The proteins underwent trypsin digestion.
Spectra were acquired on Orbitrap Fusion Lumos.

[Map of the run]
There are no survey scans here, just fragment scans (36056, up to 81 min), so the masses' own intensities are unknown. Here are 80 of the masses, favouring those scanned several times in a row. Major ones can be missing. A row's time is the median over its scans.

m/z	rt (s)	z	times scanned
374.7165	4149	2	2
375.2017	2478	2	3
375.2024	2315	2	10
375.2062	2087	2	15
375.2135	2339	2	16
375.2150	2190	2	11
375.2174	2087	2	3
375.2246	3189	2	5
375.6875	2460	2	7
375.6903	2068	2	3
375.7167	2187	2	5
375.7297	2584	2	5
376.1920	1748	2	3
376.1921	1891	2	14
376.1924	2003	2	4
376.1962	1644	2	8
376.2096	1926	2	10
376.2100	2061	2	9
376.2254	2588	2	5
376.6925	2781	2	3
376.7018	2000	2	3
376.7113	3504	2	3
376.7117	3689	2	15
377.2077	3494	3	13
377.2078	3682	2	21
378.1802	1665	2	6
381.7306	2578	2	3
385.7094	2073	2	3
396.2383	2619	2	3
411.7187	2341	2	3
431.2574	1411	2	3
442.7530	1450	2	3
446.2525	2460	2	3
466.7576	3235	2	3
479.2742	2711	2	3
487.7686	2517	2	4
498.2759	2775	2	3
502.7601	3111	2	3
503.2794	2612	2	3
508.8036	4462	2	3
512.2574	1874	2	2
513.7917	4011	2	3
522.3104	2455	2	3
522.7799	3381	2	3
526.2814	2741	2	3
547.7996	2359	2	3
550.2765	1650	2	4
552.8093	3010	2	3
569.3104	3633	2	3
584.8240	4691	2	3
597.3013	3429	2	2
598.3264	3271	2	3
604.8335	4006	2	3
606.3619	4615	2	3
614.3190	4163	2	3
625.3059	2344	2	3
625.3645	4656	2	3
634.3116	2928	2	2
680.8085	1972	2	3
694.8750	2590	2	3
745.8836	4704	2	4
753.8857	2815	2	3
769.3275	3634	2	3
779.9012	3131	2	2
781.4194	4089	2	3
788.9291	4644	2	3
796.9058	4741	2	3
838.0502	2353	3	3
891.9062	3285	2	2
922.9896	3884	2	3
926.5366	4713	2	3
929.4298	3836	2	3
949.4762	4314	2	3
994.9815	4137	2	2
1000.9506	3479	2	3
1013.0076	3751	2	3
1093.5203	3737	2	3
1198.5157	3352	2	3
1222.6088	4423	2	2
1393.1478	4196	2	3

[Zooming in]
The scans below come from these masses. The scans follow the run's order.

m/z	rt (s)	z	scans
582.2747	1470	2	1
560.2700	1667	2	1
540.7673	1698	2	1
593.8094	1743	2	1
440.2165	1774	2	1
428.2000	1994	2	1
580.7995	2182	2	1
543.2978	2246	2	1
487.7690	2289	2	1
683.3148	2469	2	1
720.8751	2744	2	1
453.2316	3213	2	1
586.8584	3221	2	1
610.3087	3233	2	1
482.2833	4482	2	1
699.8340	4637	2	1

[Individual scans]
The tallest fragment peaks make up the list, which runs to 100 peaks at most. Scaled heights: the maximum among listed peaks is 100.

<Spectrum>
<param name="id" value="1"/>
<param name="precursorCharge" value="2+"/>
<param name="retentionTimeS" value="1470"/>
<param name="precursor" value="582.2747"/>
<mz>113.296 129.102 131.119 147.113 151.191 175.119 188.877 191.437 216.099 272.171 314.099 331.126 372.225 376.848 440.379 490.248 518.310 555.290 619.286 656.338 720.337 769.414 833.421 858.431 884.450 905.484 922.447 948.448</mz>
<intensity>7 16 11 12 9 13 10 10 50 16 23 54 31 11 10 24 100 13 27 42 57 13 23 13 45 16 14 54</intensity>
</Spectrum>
Matches:
* SQDLTEAM[+15.9949]PR - 99%
Peak assignments:
y1 175.119
y2 272.171
y4 490.248
y5 619.286
y6 720.337
y7 833.421
y8 948.448
b2 216.099
b3 331.126
y5-CH4SO 555.290
y6-CH4SO 656.338
y8-CH4SO 884.450
b3-NH3 314.099

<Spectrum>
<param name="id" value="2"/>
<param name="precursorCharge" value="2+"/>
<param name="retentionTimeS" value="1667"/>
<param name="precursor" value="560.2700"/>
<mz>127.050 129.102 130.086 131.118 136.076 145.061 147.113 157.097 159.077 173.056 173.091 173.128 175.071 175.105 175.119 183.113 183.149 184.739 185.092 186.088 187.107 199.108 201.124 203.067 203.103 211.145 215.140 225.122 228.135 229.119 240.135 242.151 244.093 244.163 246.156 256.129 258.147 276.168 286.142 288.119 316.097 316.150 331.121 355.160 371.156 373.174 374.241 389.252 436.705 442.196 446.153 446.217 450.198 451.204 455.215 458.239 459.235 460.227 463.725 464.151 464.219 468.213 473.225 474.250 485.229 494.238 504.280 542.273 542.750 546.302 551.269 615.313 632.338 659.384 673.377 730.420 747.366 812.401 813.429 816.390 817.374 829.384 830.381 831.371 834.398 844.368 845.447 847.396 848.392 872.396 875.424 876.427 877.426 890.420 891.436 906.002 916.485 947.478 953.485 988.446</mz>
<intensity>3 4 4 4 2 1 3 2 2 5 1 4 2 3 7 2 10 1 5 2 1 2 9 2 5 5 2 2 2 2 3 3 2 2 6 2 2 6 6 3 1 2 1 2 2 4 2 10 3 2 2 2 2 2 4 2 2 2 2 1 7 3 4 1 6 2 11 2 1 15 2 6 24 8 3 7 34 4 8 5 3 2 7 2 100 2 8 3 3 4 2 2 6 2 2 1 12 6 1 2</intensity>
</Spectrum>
Matches:
* GDISDQDITR - 99%
Peak assignments:
y1 175.119
y2 276.168
y3 389.252
y4 504.280
y5 632.338
y6 747.366
y7 834.398
y8 947.478
y8++ 474.250
b2 173.056
b3 286.142
b4 373.174
b8 844.368
y5-NH3 615.313
y7-H2O 816.390
y7-NH3 817.374
b4-H2O 355.160
a2 145.061
a3 258.147
prec-H2O++ 551.269
int IS-CO 173.128
int SD-CO 175.071
int IS-H2O 183.113
int IS 201.124
int SD 203.067
int IT 215.140
int DI 229.119
int DQ 244.093
int DIS 316.150
int SDQD 446.153

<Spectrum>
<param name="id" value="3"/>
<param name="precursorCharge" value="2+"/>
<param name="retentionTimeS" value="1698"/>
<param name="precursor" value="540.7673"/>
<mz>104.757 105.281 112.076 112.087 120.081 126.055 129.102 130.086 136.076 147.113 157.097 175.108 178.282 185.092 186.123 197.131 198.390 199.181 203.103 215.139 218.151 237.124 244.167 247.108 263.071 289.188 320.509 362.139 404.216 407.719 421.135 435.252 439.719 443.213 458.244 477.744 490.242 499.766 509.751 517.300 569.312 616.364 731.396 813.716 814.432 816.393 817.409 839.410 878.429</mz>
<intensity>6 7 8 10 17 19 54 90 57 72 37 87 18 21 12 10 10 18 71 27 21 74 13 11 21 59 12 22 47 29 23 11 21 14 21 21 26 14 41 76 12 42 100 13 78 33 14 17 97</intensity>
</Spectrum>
Matches:
* TTM[+15.9949]DVIDAAK - 99%
Peak assignments:
y1 147.113
y2 218.151
y3 289.188
y4 404.216
y5 517.300
y6 616.364
y7 731.396
y8 878.429
y8++ 439.719
y9++ 490.242
b2 203.103
y1-H2O 129.102
y1-NH3 130.086
y8-CH4SO 814.432
y8-CH4SO++ 407.719
y9-CH4SO++ 458.244
b2-H2O 185.092
a2 175.108
int M[+15.9949]D 263.071
int M[+15.9949]DV 362.139
int DVID 443.213

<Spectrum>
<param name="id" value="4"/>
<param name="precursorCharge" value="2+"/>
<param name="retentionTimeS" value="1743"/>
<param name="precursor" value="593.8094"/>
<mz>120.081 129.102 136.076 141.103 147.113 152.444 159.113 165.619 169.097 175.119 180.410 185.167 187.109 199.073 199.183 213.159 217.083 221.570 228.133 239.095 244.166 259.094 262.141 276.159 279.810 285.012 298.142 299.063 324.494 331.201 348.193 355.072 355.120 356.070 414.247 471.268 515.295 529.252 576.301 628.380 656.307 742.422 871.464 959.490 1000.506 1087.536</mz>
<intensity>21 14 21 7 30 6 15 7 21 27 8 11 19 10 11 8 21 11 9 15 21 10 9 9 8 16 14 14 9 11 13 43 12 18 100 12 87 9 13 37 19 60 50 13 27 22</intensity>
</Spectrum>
Matches:
* VSEENLTPAAR - 99%
Peak assignments:
y1 175.119
y4 414.247
y5 515.295
y6 628.380
y7 742.422
y8 871.464
y9 1000.506
y10 1087.536
b2 187.109
b2-H2O 169.097
b3-H2O 298.142
a2 159.113
int SE-H2O 199.073
int SE 217.083
int NL 228.133
int EE 259.094

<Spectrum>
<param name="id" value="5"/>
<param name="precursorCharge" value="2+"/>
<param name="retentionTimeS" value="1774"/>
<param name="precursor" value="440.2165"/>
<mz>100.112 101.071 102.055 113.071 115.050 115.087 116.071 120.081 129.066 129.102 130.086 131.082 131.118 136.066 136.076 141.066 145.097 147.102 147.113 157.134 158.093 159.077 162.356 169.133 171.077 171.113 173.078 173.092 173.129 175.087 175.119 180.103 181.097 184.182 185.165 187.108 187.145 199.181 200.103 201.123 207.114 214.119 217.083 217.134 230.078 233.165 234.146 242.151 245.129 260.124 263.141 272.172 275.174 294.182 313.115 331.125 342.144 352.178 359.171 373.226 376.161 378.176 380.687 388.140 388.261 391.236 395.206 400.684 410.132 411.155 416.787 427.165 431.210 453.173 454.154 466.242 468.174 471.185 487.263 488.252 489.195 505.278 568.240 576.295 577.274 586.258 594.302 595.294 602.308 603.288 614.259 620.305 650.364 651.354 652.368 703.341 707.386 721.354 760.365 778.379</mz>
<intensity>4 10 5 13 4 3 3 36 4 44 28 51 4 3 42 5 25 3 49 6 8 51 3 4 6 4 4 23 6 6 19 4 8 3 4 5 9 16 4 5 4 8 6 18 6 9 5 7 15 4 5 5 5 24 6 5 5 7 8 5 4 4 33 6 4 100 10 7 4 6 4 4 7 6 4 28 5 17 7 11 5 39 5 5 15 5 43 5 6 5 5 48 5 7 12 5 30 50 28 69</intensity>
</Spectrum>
Matches:
* TGTDNPFK - 99%
Peak assignments:
y1 147.113
y2 294.182
y3 391.236
y4 505.278
y5 620.305
y6 721.354
y7 778.379
b2 159.077
b3 260.124
b5 489.195
y1-H2O 129.102
y1-NH3 130.086
y3-H2O 373.226
y4-NH3 488.252
y6-H2O 703.341
y6-H2O++ 352.178
y7-H2O 760.365
y7-H2O++ 380.687
b2-H2O 141.066
b5-H2O 471.185
b6-H2O 568.240
a2 131.082
prec-H2O++ 431.210
int TD 217.083
int PF-CO 217.134
int DN 230.078
int PF 245.129
int TDN-H2O 313.115
int TDN 331.125
int NPF 359.171
Imm-F 120.081

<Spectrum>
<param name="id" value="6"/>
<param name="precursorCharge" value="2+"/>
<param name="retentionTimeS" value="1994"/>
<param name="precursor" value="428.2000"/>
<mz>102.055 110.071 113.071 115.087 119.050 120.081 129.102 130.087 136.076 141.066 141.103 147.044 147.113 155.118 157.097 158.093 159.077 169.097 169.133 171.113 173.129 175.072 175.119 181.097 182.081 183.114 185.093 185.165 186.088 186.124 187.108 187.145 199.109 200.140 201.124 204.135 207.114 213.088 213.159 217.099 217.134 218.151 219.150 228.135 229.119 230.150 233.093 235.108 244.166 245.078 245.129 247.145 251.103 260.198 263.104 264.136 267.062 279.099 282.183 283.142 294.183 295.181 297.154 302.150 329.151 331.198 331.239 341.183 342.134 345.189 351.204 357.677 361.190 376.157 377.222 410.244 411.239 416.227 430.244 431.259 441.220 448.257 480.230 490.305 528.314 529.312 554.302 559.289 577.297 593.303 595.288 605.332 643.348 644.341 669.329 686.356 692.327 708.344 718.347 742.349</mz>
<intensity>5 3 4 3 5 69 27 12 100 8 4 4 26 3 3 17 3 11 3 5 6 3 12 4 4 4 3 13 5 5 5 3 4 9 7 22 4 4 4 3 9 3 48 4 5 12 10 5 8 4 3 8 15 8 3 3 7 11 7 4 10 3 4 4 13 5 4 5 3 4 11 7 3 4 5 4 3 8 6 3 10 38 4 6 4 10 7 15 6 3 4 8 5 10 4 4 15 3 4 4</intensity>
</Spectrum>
Matches:
* YDEPFGK - 99%
Peak assignments:
y1 147.113
y2 204.135
y3 351.204
y4 448.257
y5 577.297
y6 692.327
b2 279.099
y1-H2O 129.102
y1-NH3 130.087
y2-H2O 186.124
y2-NH3 187.108
y4-H2O 430.244
y5-H2O 559.289
a2 251.103
int PFG 302.150
Imm-E 102.055
Imm-F 120.081
Imm-Y 136.076

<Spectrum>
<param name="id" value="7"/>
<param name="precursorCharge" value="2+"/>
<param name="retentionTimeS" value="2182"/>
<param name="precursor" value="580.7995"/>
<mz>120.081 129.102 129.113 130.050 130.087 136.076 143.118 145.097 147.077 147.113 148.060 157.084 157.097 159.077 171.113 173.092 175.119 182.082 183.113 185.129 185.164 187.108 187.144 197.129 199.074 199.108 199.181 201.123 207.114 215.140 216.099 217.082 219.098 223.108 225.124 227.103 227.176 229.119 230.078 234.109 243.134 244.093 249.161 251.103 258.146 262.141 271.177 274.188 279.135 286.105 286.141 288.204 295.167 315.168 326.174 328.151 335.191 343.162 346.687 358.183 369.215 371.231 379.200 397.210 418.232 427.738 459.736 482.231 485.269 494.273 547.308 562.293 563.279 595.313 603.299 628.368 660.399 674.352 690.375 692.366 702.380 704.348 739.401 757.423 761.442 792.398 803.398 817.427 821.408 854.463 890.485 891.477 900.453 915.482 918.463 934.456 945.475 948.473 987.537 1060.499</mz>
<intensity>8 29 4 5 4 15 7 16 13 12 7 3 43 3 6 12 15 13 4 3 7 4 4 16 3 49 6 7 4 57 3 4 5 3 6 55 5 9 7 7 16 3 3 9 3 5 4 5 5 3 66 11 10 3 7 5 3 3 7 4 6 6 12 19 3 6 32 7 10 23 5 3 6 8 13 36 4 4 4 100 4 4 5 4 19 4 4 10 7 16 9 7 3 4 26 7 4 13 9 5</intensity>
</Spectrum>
Matches:
* ELPEPLM[+15.9949]TSK - 99%
Peak assignments:
y1 147.113
y3 335.191
y4 482.231
y5 595.313
y6 692.366
y6++ 346.687
y7 821.408
y8 918.463
y8++ 459.736
b2 243.134
y1-H2O 129.102
y1-NH3 130.087
y4-CH4SO 418.232
y6-CH4SO 628.368
y6-H2O 674.352
y7-H2O 803.398
y8-CH4SO 854.463
y8-H2O 900.453
y8-CH4SO++ 427.738
b2-H2O 225.124
a2 215.140
int PLM[+15.9949] 358.183

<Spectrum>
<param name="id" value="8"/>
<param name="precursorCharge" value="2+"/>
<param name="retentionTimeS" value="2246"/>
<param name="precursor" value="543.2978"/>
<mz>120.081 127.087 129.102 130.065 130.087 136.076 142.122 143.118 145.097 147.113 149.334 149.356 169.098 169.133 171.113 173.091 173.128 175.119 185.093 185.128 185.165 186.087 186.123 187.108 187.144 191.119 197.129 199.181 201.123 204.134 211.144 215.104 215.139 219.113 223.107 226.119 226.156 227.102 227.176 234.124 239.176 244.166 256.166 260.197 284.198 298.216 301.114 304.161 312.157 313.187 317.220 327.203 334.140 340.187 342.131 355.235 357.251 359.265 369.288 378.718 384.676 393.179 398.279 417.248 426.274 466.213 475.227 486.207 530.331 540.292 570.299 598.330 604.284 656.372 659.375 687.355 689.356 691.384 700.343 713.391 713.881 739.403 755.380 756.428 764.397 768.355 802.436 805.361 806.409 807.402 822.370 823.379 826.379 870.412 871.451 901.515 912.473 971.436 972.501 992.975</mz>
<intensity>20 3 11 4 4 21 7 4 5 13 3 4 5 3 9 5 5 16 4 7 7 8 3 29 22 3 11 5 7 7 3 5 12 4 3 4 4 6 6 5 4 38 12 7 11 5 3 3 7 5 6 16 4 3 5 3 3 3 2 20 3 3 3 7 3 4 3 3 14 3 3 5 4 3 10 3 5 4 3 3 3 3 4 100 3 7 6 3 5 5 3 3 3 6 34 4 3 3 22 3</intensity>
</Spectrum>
Matches:
* ITDPEIIER - 99%
Peak assignments:
y1 175.119
y2 304.161
y3 417.248
y4 530.331
y5 659.375
y6 756.428
y6++ 378.718
y7 871.451
y8 972.501
b2 215.139
y6-NH3 739.403
b2-H2O 197.129
b3-H2O 312.157
a2 187.144
int PEI 340.187
int DPE 342.131

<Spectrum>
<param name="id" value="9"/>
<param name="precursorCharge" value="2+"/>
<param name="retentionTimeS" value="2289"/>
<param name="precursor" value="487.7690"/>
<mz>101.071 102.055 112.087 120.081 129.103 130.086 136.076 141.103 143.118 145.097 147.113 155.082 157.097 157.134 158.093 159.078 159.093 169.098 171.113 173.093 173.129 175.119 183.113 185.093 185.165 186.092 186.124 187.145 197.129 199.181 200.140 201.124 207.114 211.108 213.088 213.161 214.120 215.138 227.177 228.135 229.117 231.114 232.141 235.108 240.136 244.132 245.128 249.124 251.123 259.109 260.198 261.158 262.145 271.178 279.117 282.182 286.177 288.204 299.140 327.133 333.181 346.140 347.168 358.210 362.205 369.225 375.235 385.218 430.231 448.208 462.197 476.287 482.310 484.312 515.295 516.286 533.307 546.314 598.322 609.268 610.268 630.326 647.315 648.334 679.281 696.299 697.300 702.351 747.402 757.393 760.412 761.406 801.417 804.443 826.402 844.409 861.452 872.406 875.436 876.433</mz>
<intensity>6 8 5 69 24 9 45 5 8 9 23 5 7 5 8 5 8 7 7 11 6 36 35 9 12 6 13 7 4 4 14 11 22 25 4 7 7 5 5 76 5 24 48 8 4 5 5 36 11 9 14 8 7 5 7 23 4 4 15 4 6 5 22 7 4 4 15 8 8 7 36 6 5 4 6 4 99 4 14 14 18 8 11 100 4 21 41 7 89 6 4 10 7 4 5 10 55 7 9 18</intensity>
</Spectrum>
Matches:
* LNVDGTSLR - 99%
Peak assignments:
y1 175.119
y2 288.204
y3 375.235
y4 476.287
y5 533.307
y6 648.334
y7 747.402
y8 861.452
b2 228.135
y1-NH3 158.093
y2-NH3 271.178
y3-NH3 358.210
y5-H2O 515.295
y6-H2O 630.326
b2-NH3 211.108
a2 200.140
Imm-R-NH3 112.087

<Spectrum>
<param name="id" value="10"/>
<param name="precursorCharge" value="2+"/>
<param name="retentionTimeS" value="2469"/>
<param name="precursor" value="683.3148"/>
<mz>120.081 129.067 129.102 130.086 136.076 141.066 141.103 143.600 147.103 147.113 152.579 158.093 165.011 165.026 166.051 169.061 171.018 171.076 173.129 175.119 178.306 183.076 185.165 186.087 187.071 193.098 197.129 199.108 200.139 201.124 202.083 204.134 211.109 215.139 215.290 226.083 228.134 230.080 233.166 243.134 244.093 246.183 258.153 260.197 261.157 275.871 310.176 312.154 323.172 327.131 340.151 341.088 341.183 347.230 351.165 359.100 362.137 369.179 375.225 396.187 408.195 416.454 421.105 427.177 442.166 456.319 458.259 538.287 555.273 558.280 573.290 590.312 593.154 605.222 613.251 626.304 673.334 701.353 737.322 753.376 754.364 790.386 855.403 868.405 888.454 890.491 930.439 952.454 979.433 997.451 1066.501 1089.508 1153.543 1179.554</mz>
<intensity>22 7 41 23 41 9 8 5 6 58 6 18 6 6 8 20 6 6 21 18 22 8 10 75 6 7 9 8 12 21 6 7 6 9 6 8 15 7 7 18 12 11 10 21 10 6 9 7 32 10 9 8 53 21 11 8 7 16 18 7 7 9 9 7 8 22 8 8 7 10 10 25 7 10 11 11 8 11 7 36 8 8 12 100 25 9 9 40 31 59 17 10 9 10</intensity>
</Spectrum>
Matches:
* [-17.0265]-QGSLEDYNETVK - 99%
Peak assignments:
y1 147.113
y2 246.183
y3 347.230
y5 590.312
y6 753.376
y7 868.405
y8 997.451
b2 169.061
b4 369.179
b6 613.251
y1-H2O 129.102
y1-NH3 130.086
y4-H2O 458.259
y5-NH3 573.290
y8-H2O 979.433
y10-H2O 1179.554
b4-H2O 351.165
a2 141.066
a4 341.183
Imm-Y 136.076

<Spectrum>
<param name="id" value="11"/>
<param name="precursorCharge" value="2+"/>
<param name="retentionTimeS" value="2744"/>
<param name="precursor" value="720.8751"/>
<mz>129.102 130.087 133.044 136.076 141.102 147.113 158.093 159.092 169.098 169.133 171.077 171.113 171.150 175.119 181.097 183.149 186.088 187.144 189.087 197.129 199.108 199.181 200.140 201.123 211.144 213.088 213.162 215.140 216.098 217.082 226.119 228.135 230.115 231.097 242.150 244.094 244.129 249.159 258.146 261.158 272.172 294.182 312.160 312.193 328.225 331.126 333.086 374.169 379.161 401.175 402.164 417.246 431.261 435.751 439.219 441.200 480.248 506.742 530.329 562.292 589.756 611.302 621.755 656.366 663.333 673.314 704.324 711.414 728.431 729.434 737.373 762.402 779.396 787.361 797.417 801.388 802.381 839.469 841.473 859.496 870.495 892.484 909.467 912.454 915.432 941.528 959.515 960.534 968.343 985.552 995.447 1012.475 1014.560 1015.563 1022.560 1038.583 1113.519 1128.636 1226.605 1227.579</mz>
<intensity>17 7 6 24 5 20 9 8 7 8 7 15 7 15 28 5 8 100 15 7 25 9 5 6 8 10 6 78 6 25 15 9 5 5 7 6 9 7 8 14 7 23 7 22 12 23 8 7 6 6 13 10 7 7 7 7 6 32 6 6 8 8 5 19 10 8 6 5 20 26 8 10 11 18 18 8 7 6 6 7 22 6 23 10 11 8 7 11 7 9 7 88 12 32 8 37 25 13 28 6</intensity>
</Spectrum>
Matches:
* TILTPQNSFYEK - 99%
Peak assignments:
y1 147.113
y3 439.219
y5 673.314
y6 787.361
y7 915.432
y8 1012.475
y8++ 506.742
y9 1113.519
y10 1226.605
b2 215.140
b3 328.225
y1-H2O 129.102
y1-NH3 130.087
y2-H2O 258.146
y8-NH3 995.447
b2-H2O 197.129
a2 187.144
int LTP-H2O 294.182
int LTP 312.193
Imm-Y 136.076

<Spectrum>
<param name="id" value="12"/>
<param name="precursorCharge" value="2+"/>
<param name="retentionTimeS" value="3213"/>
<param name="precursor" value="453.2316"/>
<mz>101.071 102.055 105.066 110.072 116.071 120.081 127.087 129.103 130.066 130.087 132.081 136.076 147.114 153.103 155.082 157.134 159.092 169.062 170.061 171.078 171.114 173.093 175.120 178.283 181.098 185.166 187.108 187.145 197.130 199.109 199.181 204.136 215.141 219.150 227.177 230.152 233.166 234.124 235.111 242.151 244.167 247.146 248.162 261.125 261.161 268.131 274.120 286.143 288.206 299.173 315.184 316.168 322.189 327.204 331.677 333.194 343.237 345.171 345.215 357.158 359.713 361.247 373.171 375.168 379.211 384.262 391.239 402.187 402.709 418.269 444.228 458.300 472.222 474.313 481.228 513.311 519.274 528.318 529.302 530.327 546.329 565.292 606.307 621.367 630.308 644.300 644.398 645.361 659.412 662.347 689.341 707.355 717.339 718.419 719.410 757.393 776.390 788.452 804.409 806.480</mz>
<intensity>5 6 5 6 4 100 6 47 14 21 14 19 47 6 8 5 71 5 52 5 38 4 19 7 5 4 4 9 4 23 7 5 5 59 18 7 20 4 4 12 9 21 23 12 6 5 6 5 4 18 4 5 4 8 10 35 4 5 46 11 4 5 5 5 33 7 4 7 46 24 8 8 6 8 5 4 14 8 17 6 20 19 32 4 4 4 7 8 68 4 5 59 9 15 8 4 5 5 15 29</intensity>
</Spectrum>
Matches:
* TPTSWWK - 99%
Peak assignments:
y1 147.114
y2 333.194
y3 519.274
y4 606.307
y5 707.355
y6 804.409
y6++ 402.709
b2 199.109
y1-H2O 129.103
y1-NH3 130.087
y2-H2O 315.184
y2-NH3 316.168
y5-H2O 689.341
b2-H2O 181.098
a2 171.114
prec-H2O++ 444.228
int PTS-H2O 268.131
int PTS 286.143
int TSW-H2O 357.158
int TSW 375.168
int PTSW 472.222
Imm-W 159.092

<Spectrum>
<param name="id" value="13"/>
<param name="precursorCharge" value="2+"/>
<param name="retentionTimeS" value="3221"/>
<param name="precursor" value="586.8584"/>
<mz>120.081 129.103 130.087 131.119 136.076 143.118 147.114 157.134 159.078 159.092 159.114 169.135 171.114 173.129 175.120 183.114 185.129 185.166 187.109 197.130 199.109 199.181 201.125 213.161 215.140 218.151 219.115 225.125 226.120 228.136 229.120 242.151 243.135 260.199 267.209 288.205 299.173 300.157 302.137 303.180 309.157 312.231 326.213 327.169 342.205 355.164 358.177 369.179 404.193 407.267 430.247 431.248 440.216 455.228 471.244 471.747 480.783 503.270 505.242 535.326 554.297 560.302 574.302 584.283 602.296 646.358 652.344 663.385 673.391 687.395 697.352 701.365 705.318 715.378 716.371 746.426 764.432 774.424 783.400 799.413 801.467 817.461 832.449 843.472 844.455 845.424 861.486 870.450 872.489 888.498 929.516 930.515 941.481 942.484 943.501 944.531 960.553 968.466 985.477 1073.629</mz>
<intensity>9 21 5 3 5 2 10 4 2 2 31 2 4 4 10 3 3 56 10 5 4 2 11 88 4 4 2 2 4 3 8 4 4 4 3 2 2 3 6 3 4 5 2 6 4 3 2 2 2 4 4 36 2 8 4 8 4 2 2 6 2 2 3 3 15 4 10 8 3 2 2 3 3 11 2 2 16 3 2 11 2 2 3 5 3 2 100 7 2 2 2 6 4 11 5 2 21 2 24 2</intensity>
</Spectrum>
Matches:
* VLVPTQQFIK - 99%
Peak assignments:
y1 147.114
y2 260.199
y3 407.267
y4 535.326
y5 663.385
y6 764.432
y7 861.486
y7++ 431.248
y8 960.553
y8++ 480.783
y9 1073.629
b2 213.161
b3 312.231
y1-H2O 129.103
y1-NH3 130.087
y5-NH3 646.358
y6-H2O 746.426
y7-H2O 843.472
y7-NH3 844.455
a2 185.166
int VP-CO 169.135
int PT-CO 171.114
int VP 197.130
int PT 199.109
int PTQ-H2O 309.157
int PTQ 327.169
int TQQ 358.177
int QQF 404.193
int PTQQ 455.228
int TQQF 505.242
int PTQQF 602.296
int PTQQFI 715.378
Imm-F 120.081

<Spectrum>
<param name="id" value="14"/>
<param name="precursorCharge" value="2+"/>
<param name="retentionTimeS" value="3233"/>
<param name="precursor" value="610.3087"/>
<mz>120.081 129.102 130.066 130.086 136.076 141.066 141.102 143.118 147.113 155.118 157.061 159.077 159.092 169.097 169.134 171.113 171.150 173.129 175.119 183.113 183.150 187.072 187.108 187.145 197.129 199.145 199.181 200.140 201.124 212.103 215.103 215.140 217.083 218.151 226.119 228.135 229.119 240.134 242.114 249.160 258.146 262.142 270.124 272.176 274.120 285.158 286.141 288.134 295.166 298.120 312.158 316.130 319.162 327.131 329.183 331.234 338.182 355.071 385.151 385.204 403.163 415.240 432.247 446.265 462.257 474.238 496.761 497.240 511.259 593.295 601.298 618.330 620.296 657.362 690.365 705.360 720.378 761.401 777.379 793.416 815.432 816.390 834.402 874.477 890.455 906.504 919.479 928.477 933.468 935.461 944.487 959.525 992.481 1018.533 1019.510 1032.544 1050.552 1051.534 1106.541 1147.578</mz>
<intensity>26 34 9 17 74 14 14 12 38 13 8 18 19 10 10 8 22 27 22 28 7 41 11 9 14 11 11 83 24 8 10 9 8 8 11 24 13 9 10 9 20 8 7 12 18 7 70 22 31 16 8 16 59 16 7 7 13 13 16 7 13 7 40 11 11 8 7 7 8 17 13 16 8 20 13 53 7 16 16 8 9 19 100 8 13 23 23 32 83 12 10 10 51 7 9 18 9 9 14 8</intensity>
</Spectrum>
Matches:
* NLGNDLM[+15.9949]DLAK - 90%
Peak assignments:
y1 147.113
y2 218.151
y3 331.234
y4 446.265
y5 593.295
y8 935.461
y9 992.481
b2 228.135
b3 285.158
y1-H2O 129.102
y1-NH3 130.086
y2-NH3 201.124
y9-CH4SO 928.477
a2 200.140
prec-H2O++ 601.298
Probable co-eluting peptide: ADVVESWIGDK, charge 2, m/z 609.81; its peaks: b2 187.072, y2 262.142, b3 286.141, y3 319.162, y4 432.247, y5 618.330, y6 705.360, y7 834.402, y8 933.468, y9 1032.544

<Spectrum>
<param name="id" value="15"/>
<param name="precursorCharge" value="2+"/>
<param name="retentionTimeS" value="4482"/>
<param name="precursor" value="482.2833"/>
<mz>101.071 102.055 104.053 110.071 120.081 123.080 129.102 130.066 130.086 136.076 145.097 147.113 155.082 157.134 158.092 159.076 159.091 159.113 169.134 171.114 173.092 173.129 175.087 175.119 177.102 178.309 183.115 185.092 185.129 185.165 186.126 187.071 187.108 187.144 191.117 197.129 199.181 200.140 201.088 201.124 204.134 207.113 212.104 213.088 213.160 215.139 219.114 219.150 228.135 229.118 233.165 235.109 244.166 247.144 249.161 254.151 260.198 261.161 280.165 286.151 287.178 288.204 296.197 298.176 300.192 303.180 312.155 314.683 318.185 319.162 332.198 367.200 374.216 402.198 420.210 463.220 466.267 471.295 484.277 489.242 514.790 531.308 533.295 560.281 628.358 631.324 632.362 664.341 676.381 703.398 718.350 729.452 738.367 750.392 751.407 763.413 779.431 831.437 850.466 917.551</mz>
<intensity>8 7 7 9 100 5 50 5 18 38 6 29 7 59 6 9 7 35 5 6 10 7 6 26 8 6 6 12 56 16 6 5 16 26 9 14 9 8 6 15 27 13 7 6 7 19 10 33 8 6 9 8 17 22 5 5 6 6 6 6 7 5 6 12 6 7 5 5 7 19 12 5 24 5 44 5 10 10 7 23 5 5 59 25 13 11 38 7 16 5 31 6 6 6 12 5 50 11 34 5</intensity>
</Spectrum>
Matches:
* IAFVLTDGK - 99%
Peak assignments:
y1 147.113
y2 204.134
y3 319.162
y4 420.210
y5 533.295
y6 632.362
y7 779.431
y8 850.466
b2 185.129
b3 332.198
y1-H2O 129.102
y1-NH3 130.086
y2-H2O 186.126
y2-NH3 187.108
y4-H2O 402.198
a2 157.134
Imm-F 120.081

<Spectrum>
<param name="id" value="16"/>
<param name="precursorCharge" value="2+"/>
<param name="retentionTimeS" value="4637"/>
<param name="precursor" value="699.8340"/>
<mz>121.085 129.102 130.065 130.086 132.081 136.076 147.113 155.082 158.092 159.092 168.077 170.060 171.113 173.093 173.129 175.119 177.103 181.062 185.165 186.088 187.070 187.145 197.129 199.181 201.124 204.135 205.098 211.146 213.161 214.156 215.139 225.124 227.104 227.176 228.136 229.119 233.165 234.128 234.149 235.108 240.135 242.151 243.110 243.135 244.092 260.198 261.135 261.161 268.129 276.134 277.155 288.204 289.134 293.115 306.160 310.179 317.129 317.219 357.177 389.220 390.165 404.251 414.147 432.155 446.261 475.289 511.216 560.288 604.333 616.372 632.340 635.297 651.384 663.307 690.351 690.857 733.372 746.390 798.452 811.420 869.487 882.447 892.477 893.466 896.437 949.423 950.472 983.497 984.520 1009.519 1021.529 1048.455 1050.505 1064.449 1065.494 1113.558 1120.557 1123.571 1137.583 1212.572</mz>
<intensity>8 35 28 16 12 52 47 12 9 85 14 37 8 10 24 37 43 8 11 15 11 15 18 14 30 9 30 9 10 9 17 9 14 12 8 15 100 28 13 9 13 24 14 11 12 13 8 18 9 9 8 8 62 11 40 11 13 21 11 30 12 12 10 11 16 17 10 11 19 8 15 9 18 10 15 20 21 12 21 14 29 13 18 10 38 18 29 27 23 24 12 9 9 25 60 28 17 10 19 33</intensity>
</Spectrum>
Matches:
* WFDGFNWEGLK - 99%
Peak assignments:
y1 147.113
y2 260.198
y3 317.219
y4 446.261
y5 632.340
y6 746.390
y8 950.472
y9 1065.494
y10 1212.572
y1-H2O 129.102
y1-NH3 130.086
a2 306.160
Imm-W 159.092

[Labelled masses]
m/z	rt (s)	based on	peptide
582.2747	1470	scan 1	SQDLTEAM[+15.9949]PR
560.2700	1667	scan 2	GDISDQDITR
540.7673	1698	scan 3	TTM[+15.9949]DVIDAAK
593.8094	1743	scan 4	VSEENLTPAAR
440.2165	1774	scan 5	TGTDNPFK
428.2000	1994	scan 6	YDEPFGK
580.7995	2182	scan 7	ELPEPLM[+15.9949]TSK
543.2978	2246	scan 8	ITDPEIIER
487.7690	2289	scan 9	LNVDGTSLR
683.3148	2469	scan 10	[-17.0265]-QGSLEDYNETVK
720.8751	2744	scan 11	TILTPQNSFYEK
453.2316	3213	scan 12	TPTSWWK
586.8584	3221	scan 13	VLVPTQQFIK
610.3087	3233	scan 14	NLGNDLM[+15.9949]DLAK
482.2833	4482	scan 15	IAFVLTDGK
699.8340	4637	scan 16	WFDGFNWEGLK